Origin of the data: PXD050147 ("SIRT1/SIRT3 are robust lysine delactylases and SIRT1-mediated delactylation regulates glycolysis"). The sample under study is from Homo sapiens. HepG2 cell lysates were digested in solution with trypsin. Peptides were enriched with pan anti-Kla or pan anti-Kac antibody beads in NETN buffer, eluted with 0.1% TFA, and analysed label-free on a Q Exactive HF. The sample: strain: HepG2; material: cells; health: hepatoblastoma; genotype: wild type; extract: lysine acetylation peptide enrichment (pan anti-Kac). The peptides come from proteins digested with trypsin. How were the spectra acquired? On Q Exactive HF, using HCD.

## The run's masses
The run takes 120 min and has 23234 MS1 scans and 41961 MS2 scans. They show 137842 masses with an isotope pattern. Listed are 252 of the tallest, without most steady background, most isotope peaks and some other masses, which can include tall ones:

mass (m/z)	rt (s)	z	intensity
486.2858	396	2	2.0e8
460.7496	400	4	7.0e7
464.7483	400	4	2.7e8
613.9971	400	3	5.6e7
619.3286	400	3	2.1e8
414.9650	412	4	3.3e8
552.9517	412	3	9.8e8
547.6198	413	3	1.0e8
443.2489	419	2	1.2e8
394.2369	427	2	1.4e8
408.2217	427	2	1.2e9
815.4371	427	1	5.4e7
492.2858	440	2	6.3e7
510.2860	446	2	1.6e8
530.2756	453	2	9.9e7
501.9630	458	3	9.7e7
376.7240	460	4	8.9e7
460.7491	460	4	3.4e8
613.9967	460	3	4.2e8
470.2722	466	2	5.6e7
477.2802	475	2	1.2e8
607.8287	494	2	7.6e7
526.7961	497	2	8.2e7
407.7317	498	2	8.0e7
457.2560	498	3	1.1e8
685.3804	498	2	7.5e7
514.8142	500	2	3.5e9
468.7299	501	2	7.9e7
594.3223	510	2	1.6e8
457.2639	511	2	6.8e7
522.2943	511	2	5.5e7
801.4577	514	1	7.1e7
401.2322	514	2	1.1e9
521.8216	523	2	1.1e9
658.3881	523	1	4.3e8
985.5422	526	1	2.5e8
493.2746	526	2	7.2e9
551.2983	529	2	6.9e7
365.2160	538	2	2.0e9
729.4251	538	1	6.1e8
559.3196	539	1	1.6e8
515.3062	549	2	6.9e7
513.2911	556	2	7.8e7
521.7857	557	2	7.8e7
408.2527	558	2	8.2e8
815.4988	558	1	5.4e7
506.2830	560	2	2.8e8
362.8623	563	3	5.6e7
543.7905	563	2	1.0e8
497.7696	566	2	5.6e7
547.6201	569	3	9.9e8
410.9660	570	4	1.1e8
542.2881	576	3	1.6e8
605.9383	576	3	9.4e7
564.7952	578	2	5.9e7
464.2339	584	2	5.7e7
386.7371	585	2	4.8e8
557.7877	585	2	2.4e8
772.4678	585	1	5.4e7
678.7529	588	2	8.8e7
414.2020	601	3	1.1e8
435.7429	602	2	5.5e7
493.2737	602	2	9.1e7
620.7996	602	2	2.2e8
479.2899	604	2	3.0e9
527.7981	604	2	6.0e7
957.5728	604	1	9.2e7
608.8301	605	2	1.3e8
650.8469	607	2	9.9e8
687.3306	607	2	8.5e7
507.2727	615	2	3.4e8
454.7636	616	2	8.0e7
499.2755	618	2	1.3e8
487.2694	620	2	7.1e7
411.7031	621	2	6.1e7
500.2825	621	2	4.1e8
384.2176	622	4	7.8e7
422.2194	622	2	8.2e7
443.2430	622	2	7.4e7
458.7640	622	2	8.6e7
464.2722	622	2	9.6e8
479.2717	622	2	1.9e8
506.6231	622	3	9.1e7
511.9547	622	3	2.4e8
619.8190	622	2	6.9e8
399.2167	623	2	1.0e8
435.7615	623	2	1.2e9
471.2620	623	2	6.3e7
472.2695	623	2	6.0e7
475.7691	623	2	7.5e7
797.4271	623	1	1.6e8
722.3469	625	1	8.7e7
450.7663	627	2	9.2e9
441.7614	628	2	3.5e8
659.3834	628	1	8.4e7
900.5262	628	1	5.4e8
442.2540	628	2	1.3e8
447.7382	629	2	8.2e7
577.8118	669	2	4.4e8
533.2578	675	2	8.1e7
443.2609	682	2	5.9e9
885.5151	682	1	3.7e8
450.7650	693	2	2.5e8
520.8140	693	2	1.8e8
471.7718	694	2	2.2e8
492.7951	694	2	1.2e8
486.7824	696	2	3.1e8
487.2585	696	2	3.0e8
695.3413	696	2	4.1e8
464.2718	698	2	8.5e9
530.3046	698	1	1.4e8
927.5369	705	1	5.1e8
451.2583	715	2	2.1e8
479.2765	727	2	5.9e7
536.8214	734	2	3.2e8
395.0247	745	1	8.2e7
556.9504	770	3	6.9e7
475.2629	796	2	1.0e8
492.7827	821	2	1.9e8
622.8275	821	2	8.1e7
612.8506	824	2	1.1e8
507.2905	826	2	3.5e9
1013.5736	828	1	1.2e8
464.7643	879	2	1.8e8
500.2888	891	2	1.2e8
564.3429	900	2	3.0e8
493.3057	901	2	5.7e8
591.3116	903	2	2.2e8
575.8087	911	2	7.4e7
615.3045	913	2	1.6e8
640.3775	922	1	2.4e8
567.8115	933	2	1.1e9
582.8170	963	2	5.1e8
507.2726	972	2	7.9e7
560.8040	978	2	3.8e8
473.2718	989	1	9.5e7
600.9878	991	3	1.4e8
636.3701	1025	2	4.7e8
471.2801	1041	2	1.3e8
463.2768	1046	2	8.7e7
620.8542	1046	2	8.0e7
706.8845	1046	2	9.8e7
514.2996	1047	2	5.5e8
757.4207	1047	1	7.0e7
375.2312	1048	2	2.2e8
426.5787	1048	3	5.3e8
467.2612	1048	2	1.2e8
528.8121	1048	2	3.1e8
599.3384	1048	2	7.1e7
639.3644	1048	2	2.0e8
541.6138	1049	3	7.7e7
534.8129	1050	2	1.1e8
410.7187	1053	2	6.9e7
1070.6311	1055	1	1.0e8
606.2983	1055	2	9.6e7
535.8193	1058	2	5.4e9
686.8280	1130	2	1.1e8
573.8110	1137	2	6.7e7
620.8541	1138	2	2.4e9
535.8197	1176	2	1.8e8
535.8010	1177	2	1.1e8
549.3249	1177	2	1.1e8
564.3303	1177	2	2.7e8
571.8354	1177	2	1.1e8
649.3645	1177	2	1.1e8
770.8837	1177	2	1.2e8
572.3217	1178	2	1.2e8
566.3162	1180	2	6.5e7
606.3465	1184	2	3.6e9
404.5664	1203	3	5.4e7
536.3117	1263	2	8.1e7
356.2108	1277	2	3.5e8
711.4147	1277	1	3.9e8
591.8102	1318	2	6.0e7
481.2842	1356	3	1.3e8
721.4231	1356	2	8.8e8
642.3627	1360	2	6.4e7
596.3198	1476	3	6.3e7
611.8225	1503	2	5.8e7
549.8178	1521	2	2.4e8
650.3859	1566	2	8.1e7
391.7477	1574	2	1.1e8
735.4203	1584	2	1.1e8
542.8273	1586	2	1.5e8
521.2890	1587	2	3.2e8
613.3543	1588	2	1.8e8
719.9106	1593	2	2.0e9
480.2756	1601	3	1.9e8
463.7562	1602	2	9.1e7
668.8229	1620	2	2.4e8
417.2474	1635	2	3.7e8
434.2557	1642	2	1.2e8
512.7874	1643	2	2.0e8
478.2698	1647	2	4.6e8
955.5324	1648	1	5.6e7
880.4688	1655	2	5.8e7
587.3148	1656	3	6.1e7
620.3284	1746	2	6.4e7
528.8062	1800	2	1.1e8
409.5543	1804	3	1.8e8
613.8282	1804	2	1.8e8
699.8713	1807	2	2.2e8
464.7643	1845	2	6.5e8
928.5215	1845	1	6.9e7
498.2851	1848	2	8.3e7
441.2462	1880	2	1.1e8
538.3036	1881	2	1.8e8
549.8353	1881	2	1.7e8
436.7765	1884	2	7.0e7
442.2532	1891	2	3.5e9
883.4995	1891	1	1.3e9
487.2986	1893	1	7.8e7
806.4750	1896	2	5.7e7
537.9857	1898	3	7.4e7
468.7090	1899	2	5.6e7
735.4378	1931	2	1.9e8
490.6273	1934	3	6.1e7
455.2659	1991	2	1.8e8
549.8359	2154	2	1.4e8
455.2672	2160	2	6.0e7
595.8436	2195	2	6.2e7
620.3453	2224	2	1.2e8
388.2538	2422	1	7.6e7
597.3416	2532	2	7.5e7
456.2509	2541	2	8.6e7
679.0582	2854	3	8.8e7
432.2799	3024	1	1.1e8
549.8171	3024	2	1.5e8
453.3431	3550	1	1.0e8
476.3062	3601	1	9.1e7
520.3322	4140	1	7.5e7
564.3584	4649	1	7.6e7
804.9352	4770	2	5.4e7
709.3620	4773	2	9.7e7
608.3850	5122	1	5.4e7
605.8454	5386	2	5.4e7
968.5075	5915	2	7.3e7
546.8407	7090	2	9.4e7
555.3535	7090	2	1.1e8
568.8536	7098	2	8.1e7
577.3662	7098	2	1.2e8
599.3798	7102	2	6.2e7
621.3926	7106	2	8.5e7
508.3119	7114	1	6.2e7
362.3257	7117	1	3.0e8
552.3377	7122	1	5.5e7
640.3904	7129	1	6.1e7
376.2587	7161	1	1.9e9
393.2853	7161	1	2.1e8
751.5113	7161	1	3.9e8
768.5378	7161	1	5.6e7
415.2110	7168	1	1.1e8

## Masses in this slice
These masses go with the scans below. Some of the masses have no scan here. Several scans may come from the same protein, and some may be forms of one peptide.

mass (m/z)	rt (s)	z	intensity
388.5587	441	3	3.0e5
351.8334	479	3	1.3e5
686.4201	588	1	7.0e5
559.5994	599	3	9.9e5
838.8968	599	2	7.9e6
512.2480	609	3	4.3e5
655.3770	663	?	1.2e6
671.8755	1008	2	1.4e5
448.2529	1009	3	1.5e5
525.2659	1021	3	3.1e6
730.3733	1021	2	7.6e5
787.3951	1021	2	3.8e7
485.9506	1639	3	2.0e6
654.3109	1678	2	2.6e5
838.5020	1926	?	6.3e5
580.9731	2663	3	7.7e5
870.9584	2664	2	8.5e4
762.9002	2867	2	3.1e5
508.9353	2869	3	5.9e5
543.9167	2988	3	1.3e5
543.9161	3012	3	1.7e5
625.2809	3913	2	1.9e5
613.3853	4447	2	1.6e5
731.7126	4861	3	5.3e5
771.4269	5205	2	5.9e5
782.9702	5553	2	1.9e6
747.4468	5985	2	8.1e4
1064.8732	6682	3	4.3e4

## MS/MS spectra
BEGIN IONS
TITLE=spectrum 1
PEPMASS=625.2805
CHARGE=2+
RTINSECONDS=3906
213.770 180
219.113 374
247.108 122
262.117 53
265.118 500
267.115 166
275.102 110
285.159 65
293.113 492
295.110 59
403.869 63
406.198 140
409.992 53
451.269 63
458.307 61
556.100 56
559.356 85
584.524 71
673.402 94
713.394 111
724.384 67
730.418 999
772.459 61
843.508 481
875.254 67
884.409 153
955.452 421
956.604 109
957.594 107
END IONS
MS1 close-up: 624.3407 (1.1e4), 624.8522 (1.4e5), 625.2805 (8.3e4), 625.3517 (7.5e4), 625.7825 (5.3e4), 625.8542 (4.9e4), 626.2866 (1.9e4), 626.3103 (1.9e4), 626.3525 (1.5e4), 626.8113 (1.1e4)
Peptide call: YMAC(+57.02)C(+57.02)LLYR (near certain)
From: Tubulin alpha-1A chain (TUBA1A, Q71U36) (or a close relative)
Peaks accounted for: y3 at 451.27; y5 at 724.38; y6 at 884.41; y7 at 955.45; b2 at 295.11; a2 at 267.12

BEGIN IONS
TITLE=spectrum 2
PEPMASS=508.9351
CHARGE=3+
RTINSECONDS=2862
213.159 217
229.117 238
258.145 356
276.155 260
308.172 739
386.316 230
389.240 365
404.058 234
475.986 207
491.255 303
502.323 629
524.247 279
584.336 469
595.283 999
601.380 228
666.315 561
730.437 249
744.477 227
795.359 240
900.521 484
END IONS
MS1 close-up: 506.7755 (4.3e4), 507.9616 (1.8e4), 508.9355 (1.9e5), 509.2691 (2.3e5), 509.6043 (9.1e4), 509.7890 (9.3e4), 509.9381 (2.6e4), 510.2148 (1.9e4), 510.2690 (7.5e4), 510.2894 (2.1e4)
Peptide call: K(+42.01)HTDAAEEVLLEK (near certain)
From: 3-hydroxyisobutyryl-CoA hydrolase, mitochondrial (HIBCH, Q6NVY1)
Peaks accounted for: y2 at 276.16; y3 at 389.24; y4 at 502.32; y6 at 730.44; b2 at 308.17; b4 at 524.25; b5 at 595.28; b6 at 666.32; b7 at 795.36; y2-H2O at 258.15; int VL at 213.16; int EV at 229.12

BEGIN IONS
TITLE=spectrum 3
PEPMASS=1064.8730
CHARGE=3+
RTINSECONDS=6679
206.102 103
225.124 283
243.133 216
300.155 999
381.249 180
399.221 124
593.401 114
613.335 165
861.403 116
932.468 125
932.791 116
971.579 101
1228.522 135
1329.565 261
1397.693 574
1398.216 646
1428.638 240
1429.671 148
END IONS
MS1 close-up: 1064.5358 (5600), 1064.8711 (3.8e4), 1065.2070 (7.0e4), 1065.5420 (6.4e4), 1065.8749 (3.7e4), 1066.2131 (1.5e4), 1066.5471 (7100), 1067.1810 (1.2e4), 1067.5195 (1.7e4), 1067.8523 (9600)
Peptide call: (+42.01)-SIGVPIK(+42.01)VLHEAEGHIVTC(+57.02)ETNTGEVYR (toss-up)
From: Small nuclear ribonucleoprotein Sm D3 (SNRPD3, P62318), if the peptide is right
Peaks accounted for: y10 at 1228.52; y11 at 1329.57; y12 at 1428.64; y24²⁺ at 1397.69; b2 at 243.13; b3 at 300.16; b4 at 399.22; b2-H2O at 225.12; int PIK(+42.01) at 381.25; int PIK(+42.01)VL at 593.40

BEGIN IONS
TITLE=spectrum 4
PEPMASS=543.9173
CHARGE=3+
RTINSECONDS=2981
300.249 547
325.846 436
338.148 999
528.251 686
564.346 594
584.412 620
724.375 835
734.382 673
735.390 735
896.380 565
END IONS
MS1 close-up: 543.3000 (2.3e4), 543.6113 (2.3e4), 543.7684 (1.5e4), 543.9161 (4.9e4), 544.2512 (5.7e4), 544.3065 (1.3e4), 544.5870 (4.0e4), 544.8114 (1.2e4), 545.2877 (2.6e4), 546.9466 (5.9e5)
Peptide call: HGK(+42.01)YM(+15.99)AC(+57.02)C(+57.02)LLYR (likely); (+42.01)-HGKYM(+15.99)AC(+57.02)C(+57.02)LLYR (long shot)
The peaks do not settle the modification site.
From: Tubulin alpha-1A chain (TUBA1A, Q71U36) (or a close relative)
Peaks accounted for (top candidate): y4 at 564.35; y5 at 724.38; b4 at 528.25; b5²⁺ at 338.15

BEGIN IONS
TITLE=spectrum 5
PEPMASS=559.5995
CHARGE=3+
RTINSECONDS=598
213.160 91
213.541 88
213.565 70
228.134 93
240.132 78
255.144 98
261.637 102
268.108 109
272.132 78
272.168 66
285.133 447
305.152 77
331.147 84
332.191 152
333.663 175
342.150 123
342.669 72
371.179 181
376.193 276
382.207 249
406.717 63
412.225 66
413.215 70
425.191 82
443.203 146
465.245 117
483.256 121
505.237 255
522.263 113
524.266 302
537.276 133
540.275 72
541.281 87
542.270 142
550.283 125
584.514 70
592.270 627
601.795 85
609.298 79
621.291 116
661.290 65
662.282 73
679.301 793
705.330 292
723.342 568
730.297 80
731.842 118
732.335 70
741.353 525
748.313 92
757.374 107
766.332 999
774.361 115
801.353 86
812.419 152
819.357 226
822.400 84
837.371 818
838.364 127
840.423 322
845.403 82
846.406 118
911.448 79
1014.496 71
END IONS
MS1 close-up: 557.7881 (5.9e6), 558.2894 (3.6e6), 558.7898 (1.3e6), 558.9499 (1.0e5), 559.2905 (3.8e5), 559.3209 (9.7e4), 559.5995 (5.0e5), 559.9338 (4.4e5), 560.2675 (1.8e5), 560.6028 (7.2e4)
Peptide call: PGGK(+42.01)TGSGGVASSSESNR (near certain)
From: Splicing factor 3A subunit 2 (SF3A2, Q15428)
Peaks accounted for: y3 at 376.19; y4 at 505.24; y5 at 592.27; y6 at 679.30; y7 at 766.33; y8 at 837.37; b4 at 382.21; b5 at 483.26; b6 at 540.28; b8²⁺ at 342.67; b9 at 741.35; b9²⁺ at 371.18; b10 at 840.42; b11 at 911.45; y2-NH3 at 272.13; y6-H2O at 661.29; y6-NH3 at 662.28; y6-H2O²⁺ at 331.15; y7-H2O at 748.31; y8-H2O at 819.36; b5-H2O at 465.25; b6-H2O at 522.26; b6-H2O²⁺ at 261.64; b7-H2O at 609.30; b7-H2O²⁺ at 305.15; b8-H2O²⁺ at 333.66; b9-H2O at 723.34; b10-H2O at 822.40; int GK(+42.01) at 228.13

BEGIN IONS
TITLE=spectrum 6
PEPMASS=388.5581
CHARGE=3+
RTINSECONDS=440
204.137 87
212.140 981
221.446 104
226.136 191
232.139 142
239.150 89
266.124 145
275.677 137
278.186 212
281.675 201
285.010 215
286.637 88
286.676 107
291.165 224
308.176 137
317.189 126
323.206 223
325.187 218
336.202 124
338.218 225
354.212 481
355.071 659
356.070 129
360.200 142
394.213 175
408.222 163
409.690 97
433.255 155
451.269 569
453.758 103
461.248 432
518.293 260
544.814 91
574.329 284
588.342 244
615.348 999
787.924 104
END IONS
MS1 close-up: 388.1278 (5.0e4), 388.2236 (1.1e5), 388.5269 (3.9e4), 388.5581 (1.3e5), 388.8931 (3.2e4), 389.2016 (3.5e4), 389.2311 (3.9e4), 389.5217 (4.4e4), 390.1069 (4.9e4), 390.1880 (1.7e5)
Peptide call: AGKPPPPGK(+42.01)SGK at M+1 (near certain)
From: E3 SUMO-protein ligase CBX4 (CBX4, O00257)
Peaks accounted for: y2 at 204.14; y3 at 291.17; y5 at 518.29; y6 at 615.35; y6²⁺ at 308.18; y9²⁺ at 453.76; b4 at 354.21; b5 at 451.27; b5²⁺ at 226.14; b3-H2O at 239.15; b4-H2O at 336.20; b5-H2O at 433.26; int KPP at 323.21; int PGK(+42.01) at 325.19

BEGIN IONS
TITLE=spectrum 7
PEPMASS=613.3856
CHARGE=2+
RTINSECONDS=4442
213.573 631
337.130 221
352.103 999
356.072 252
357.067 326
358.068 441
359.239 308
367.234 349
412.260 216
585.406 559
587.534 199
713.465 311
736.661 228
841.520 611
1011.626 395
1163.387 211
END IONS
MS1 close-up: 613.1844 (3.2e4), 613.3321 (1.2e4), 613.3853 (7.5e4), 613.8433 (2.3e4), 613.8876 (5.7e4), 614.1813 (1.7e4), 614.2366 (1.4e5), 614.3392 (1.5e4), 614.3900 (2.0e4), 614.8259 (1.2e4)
Peptide call: LTK(+42.01)QQLILAR (near certain)
From: 26S proteasome non-ATPase regulatory subunit 8 (PSMD8, P48556)
Peaks accounted for: y3 at 359.24; y5 at 585.41; y6 at 713.47; y7 at 841.52; y8 at 1011.63; b3-H2O at 367.23

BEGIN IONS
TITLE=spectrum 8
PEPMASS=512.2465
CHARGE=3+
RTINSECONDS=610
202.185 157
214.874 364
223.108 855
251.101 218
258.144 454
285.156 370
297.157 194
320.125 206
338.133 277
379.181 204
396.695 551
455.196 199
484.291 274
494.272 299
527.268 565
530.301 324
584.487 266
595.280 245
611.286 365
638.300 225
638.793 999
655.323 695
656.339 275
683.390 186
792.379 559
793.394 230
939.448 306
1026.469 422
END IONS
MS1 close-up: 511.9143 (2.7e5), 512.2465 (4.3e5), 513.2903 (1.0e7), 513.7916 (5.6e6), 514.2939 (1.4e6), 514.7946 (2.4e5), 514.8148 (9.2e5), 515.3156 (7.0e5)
Peptide call: SK(+42.01)SYSFHQSQHR at M+1 (near certain)
From: Periphilin-1 (PPHLN1, Q8NEY8)
Peaks accounted for: y4 at 527.27; y5 at 655.32; y6 at 792.38; y6²⁺ at 396.70; y7 at 939.45; y8 at 1026.47; y10²⁺ at 638.79; b2 at 258.14; b5 at 595.28; y5-NH3 at 638.30; int SY-CO at 223.11; int SY at 251.10; int SYS-H2O at 320.13; int SYS at 338.13

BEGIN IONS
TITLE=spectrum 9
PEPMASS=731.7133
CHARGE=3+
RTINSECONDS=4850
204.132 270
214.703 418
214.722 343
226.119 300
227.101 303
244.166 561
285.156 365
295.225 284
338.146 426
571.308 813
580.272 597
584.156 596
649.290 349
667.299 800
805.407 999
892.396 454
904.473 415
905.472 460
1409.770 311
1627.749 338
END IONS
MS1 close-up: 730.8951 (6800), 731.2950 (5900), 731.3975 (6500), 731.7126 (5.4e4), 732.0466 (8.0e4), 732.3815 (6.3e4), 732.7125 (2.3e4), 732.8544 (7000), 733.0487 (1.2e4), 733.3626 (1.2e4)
Peptide call: AEHLESPQLGGK(+42.01)VSFPETPK (very likely)
From: Homeobox protein Hox-C10 (HOXC10, Q9NYD6)
Peaks accounted for: y2 at 244.17; y5 at 571.31; y7 at 805.41; y8 at 904.47; b3 at 338.15; b4²⁺ at 226.12; b5 at 580.27; b6 at 667.30; b6-H2O at 649.29; int PE at 227.10; int GGK(+42.01) at 285.16; y8 13C at 905.47

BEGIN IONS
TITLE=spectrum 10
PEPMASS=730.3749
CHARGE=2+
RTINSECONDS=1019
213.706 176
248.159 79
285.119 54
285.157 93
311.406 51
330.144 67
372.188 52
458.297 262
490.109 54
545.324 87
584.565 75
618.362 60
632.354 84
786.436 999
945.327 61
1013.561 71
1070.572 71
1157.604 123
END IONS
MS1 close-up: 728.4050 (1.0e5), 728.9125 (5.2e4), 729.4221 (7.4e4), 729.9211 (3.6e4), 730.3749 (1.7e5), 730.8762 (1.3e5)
Peptide call: SSQSGGK(+42.01)PGSSPITK (near certain)
From: Mediator of RNA polymerase II transcription subunit 1 (MED1, Q15648)
Peaks accounted for: y2 at 248.16; y4 at 458.30; y5 at 545.32; y6 at 632.35; y8 at 786.44; y10 at 1013.56; y11 at 1070.57; y12 at 1157.60; b3-H2O at 285.12; int SGGK(+42.01) at 372.19

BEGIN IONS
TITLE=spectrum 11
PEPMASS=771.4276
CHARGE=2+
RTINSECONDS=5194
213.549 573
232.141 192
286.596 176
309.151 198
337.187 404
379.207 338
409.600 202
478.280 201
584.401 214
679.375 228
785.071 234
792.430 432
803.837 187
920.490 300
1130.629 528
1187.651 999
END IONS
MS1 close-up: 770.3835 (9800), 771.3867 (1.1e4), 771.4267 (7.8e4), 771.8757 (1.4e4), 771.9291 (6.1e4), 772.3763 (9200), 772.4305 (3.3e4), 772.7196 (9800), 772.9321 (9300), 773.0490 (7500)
Peptide call: PSK(+42.01)GPLQSVQVFGR (near certain)
From: Small ribosomal subunit protein uS9 (RPS16, P62249)
Peaks accounted for: y2 at 232.14; y3 at 379.21; y4 at 478.28; y7 at 792.43; y8 at 920.49; y10 at 1130.63; y11 at 1187.65; y12²⁺ at 679.38; b3-H2O at 337.19

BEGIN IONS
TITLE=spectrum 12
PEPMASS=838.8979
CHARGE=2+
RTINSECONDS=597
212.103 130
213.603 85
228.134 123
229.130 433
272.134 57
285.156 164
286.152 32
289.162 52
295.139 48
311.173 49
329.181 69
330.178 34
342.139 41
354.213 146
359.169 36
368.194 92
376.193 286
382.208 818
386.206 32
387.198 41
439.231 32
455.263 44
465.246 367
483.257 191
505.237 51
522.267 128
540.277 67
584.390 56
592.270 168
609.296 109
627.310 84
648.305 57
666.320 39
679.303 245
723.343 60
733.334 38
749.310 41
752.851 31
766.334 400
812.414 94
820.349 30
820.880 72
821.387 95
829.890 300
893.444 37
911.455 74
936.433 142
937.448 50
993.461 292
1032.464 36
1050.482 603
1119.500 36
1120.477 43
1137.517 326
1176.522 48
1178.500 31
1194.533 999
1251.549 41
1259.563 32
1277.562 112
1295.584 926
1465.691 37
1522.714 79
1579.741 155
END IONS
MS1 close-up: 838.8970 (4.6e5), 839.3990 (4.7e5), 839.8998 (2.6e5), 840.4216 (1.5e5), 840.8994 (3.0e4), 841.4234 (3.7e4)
The same neutral mass as scan 5, in a different charge state and at about the same time. Shared peaks include that scan's b5, b6, b11, y3, y4, y5, y6 and y7.
Peptide call: PGGK(+42.01)TGSGGVASSSESNR (near certain)
From: Splicing factor 3A subunit 2 (SF3A2, Q15428)
Peaks accounted for: y2 at 289.16; y3 at 376.19; y4 at 505.24; y5 at 592.27; y6 at 679.30; y7 at 766.33; y9 at 936.43; y10 at 993.46; y11 at 1050.48; y12 at 1137.52; y13 at 1194.53; y14 at 1295.58; y14²⁺ at 648.31; y15 at 1465.69; y16 at 1522.71; y17 at 1579.74; b3 at 212.10; b4 at 382.21; b5 at 483.26; b6 at 540.28; b7 at 627.31; b11 at 911.46; y2-NH3 at 272.13; y3-NH3 at 359.17; y7-NH3 at 749.31; y8-NH3 at 820.35; y11-H2O at 1032.46; y12-H2O at 1119.50; y12-NH3 at 1120.48; y13-H2O at 1176.52; y14-H2O at 1277.56; y16-H2O²⁺ at 752.85; b5-H2O at 465.25; b6-H2O at 522.27; b7-H2O at 609.30; b8-H2O at 666.32; b9-H2O at 723.34; b11-H2O at 893.44; a4 at 354.21; a5 at 455.26; precursor-H2O²⁺ at 829.89; int GK(+42.01) at 228.13; int GGK(+42.01) at 285.16; int GK(+42.01)T-H2O at 311.17; int GK(+42.01)T at 329.18; int GGK(+42.01)T at 386.21

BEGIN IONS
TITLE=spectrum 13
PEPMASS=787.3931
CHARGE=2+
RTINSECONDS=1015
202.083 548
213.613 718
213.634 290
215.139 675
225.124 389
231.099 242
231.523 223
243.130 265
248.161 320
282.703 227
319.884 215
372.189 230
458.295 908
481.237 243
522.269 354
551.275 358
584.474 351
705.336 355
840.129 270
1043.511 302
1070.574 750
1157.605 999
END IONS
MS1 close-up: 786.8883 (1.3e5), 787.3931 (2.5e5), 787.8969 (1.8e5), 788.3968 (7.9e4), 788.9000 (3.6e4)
Relative to scan 10, the neutral mass is about 114.04 Da heavier. The two peak together, so the shorter may have broken off the longer in the ion source. The peaks in common include scan 10's y2, y4, y11 and y12.
Peptide call: NSSQSGGK(+42.01)PGSSPITK (very likely)
From: Mediator of RNA polymerase II transcription subunit 1 (MED1, Q15648)
Peaks accounted for: y2 at 248.16; y4 at 458.30; y11 at 1070.57; y12 at 1157.61; b2 at 202.08; b15-H2O²⁺ at 705.34; int IT at 215.14; int SGGK(+42.01) at 372.19

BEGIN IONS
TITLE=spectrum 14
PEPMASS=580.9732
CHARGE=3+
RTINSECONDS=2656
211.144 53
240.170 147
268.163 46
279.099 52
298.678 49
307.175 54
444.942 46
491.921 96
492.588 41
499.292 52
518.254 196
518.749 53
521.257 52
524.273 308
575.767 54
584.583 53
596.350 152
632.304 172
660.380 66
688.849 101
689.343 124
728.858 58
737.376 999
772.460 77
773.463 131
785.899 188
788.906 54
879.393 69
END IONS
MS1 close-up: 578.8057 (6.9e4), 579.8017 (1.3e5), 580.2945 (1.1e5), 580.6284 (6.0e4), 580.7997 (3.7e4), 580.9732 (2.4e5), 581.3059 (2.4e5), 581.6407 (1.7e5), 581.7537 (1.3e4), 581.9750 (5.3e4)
Peptide call: K(+42.01)PPLLDRPGEGSYNR (near certain)
From: Periphilin-1 (PPHLN1, Q8NEY8)
Peaks accounted for: y8 at 879.39; y9²⁺ at 518.25; y10²⁺ at 575.77; y11²⁺ at 632.30; y12²⁺ at 688.85; y13²⁺ at 737.38; y13³⁺ at 491.92; y14²⁺ at 785.90; y14³⁺ at 524.27; b2 at 268.16; y13-NH3²⁺ at 728.86; a2 at 240.17; int PL at 211.14

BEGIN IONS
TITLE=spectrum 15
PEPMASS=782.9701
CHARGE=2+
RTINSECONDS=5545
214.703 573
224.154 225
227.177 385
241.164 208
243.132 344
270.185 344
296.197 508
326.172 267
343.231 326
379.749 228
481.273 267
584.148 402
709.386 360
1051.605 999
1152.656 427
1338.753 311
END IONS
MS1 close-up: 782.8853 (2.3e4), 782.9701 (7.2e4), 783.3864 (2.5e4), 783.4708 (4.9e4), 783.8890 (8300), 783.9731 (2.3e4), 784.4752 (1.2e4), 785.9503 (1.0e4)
Peptide call: IISVTPVK(+42.01)NIDPVK (very likely)
From: Sister chromatid cohesion protein PDS5 homolog A (PDS5A, Q29RF7)
Peaks accounted for: y3 at 343.23; y9 at 1051.61; y10 at 1152.66; y12 at 1338.75; b2 at 227.18; b3-H2O at 296.20; int PVK(+42.01)N at 481.27; int PVK(+42.01)NID at 709.39

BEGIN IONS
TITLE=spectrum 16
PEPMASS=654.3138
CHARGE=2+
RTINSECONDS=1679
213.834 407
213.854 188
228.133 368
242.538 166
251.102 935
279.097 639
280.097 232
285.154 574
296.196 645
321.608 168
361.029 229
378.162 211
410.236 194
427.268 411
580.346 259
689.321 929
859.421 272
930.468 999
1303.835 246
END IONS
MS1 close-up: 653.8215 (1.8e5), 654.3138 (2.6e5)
Peptide call: DYVAK(+42.01)GEDVNR (very likely)
From: Myotrophin (MTPN, P58546)
Peaks accounted for: y6 at 689.32; y7 at 859.42; y8 at 930.47; b2 at 279.10; b3 at 378.16; a2 at 251.10; int K(+42.01)G at 228.13

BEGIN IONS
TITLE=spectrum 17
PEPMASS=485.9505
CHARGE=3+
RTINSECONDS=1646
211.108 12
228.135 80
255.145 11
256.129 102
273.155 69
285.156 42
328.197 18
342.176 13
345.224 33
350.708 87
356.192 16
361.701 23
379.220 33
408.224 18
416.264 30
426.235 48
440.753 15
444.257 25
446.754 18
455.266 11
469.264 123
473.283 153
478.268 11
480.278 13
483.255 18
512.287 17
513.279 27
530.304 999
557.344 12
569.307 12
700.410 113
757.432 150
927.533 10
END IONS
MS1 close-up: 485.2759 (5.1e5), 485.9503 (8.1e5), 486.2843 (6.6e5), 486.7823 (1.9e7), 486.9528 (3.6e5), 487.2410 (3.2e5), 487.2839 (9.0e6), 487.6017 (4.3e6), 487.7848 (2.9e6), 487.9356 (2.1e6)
Peptide call: K(+72.02)DRLPLESAVVR at M+1 (toss-up); VVKEEKVSIEAPK (long shot)
The fragments do not clearly separate these candidates.
From: DNA excision repair protein ERCC-5 (ERCC5, P28715), if the peptide is right
Peaks accounted for (top candidate): a3 at 444.26

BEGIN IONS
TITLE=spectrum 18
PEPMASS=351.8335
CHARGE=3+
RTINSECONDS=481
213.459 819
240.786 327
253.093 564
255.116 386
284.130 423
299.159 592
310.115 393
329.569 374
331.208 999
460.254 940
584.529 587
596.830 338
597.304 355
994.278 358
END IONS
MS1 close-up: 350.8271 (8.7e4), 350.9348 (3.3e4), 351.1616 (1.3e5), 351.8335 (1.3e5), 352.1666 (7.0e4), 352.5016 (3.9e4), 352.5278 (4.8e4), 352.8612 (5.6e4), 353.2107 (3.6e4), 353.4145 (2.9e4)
Peptide call: GHDFHEGVR (near certain)
From: 3-hydroxyisobutyryl-CoA hydrolase, mitochondrial (HIBCH, Q6NVY1)
Peaks accounted for: y3 at 331.21; y4 at 460.25; y5 at 597.30; y5²⁺ at 299.16; b3 at 310.12; int HD at 253.09

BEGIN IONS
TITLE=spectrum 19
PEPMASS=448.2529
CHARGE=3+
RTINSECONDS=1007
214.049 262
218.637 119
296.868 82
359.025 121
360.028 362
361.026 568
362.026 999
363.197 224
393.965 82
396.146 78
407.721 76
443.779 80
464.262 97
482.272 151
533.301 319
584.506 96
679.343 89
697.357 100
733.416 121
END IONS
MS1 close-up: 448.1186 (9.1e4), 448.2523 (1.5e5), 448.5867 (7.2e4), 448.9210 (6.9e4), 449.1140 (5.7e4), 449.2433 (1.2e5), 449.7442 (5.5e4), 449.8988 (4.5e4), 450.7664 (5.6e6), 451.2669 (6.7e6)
Peptide call: ERPVQSLK(+42.01)TSR (near certain)
From: Periphilin-1 (PPHLN1, Q8NEY8)
Peaks accounted for: y3 at 363.20; y4 at 533.30; y6 at 733.42; b4 at 482.27; b6 at 697.36; b4-H2O at 464.26; b6-H2O at 679.34

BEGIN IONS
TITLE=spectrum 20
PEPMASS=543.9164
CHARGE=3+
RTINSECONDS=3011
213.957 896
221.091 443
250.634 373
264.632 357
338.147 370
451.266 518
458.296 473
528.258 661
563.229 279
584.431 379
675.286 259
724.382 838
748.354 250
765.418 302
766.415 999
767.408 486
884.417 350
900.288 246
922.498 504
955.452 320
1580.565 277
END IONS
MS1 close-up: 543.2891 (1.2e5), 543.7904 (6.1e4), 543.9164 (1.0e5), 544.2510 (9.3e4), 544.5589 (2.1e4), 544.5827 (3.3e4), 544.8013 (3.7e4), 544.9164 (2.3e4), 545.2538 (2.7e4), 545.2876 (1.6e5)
Relative to scan 1, the neutral mass is about 380.18 Da heavier. Shared peaks include scan 1's y3, y5, y6 and y7. Shifted by that mass: scan 1's b2 to 675.29 (b5 here).
Peptide call: HGK(+42.01)YM(+15.99)AC(+57.02)C(+57.02)LLYR (likely); (+42.01)-HGKYM(+15.99)AC(+57.02)C(+57.02)LLYR (long shot)
The peaks do not settle the modification site.
From: Tubulin alpha-1A chain (TUBA1A, Q71U36) (or a close relative)
Peaks accounted for (top candidate): y3 at 451.27; y5 at 724.38; y6 at 884.42; y7 at 955.45; b4 at 528.26; b4²⁺ at 264.63; b5 at 675.29; b5²⁺ at 338.15

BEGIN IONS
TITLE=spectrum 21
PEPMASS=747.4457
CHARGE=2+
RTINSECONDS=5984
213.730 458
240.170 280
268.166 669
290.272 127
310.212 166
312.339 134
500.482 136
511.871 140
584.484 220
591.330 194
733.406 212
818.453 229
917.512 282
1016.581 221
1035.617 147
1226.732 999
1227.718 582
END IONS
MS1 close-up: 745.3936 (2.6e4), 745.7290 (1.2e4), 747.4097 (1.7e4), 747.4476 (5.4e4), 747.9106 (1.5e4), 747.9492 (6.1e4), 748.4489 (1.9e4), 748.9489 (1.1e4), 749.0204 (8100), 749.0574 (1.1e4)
Peptide call: PK(+42.01)PLVVQVPTFAR (very likely)
From: E3 SUMO-protein ligase CBX4 (CBX4, O00257)
Peaks accounted for: y5 at 591.33; y7 at 818.45; y8 at 917.51; y9 at 1016.58; y11 at 1226.73; b2 at 268.17; a2 at 240.17; int PLV at 310.21

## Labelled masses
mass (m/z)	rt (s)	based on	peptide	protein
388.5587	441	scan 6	AGKPPPPGK(+42.01)SGK at M+1	CBX4
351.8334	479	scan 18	GHDFHEGVR	HIBCH
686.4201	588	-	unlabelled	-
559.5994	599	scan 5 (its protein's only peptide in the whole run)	PGGK(+42.01)TGSGGVASSSESNR	SF3A2 (rests on one peptide)
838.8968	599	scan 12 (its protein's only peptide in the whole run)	PGGK(+42.01)TGSGGVASSSESNR	SF3A2 (rests on one peptide)
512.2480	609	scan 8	SK(+42.01)SYSFHQSQHR at M+1	PPHLN1
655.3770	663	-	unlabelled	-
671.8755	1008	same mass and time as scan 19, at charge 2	ERPVQSLK(+42.01)TSR	PPHLN1
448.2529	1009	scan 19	ERPVQSLK(+42.01)TSR	PPHLN1
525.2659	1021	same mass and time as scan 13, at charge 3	NSSQSGGK(+42.01)PGSSPITK	MED1
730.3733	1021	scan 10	SSQSGGK(+42.01)PGSSPITK	MED1
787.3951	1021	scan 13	NSSQSGGK(+42.01)PGSSPITK	MED1
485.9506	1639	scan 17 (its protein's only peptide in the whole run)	K(+72.02)DRLPLESAVVR at M+1 (only a guess)	ERCC5, if the peptide is right (rests on one peptide)
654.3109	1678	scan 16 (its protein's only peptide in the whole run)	DYVAK(+42.01)GEDVNR	MTPN (rests on one peptide)
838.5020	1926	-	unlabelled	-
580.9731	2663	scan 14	K(+42.01)PPLLDRPGEGSYNR	PPHLN1
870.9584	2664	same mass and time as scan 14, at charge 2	K(+42.01)PPLLDRPGEGSYNR	PPHLN1
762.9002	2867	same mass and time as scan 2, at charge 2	K(+42.01)HTDAAEEVLLEK	HIBCH
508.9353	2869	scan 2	K(+42.01)HTDAAEEVLLEK	HIBCH
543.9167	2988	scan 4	HGK(+42.01)YM(+15.99)AC(+57.02)C(+57.02)LLYR (site uncertain)	TUBA1A (or a close relative)
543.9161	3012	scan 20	HGK(+42.01)YM(+15.99)AC(+57.02)C(+57.02)LLYR (site uncertain)	TUBA1A (or a close relative)
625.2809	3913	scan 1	YMAC(+57.02)C(+57.02)LLYR	TUBA1A (or a close relative)
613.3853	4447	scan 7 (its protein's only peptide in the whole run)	LTK(+42.01)QQLILAR	PSMD8 (rests on one peptide)
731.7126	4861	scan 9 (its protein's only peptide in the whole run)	AEHLESPQLGGK(+42.01)VSFPETPK	HOXC10 (rests on one peptide)
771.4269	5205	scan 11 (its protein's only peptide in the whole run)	PSK(+42.01)GPLQSVQVFGR	RPS16 (rests on one peptide)
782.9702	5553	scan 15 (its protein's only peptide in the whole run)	IISVTPVK(+42.01)NIDPVK	PDS5A (rests on one peptide)
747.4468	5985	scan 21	PK(+42.01)PLVVQVPTFAR	CBX4
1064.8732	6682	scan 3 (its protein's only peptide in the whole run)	(+42.01)-SIGVPIK(+42.01)VLHEAEGHIVTC(+57.02)ETNTGEVYR (uncertain)	SNRPD3, if the peptide is right (rests on one peptide)

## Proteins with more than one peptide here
- Scans 1, 4 and 20: 2 peptides of Tubulin alpha-1A chain (TUBA1A, Q71U36). These scans cover residues 309-320 of its 451 residues. Each could also come from a close relative.
- Scans 2 and 18: 2 peptides of 3-hydroxyisobutyryl-CoA hydrolase, mitochondrial (HIBCH, Q6NVY1). These scans cover residues 30-42 and 339-347 of its 386 residues.
- Scans 6 and 21: 2 peptides of E3 SUMO-protein ligase CBX4 (CBX4, O00257). These scans cover residues 76-88 and 138-149 of its 560 residues.
- Scans 8, 14 and 19: 3 peptides of Periphilin-1 (PPHLN1, Q8NEY8). These scans cover residues 37-51, 159-170 and 192-202 of its 458 residues.
- Scans 10 and 13: 2 peptides of Mediator of RNA polymerase II transcription subunit 1 (MED1, Q15648). These scans cover residues 1145-1160 of its 1581 residues.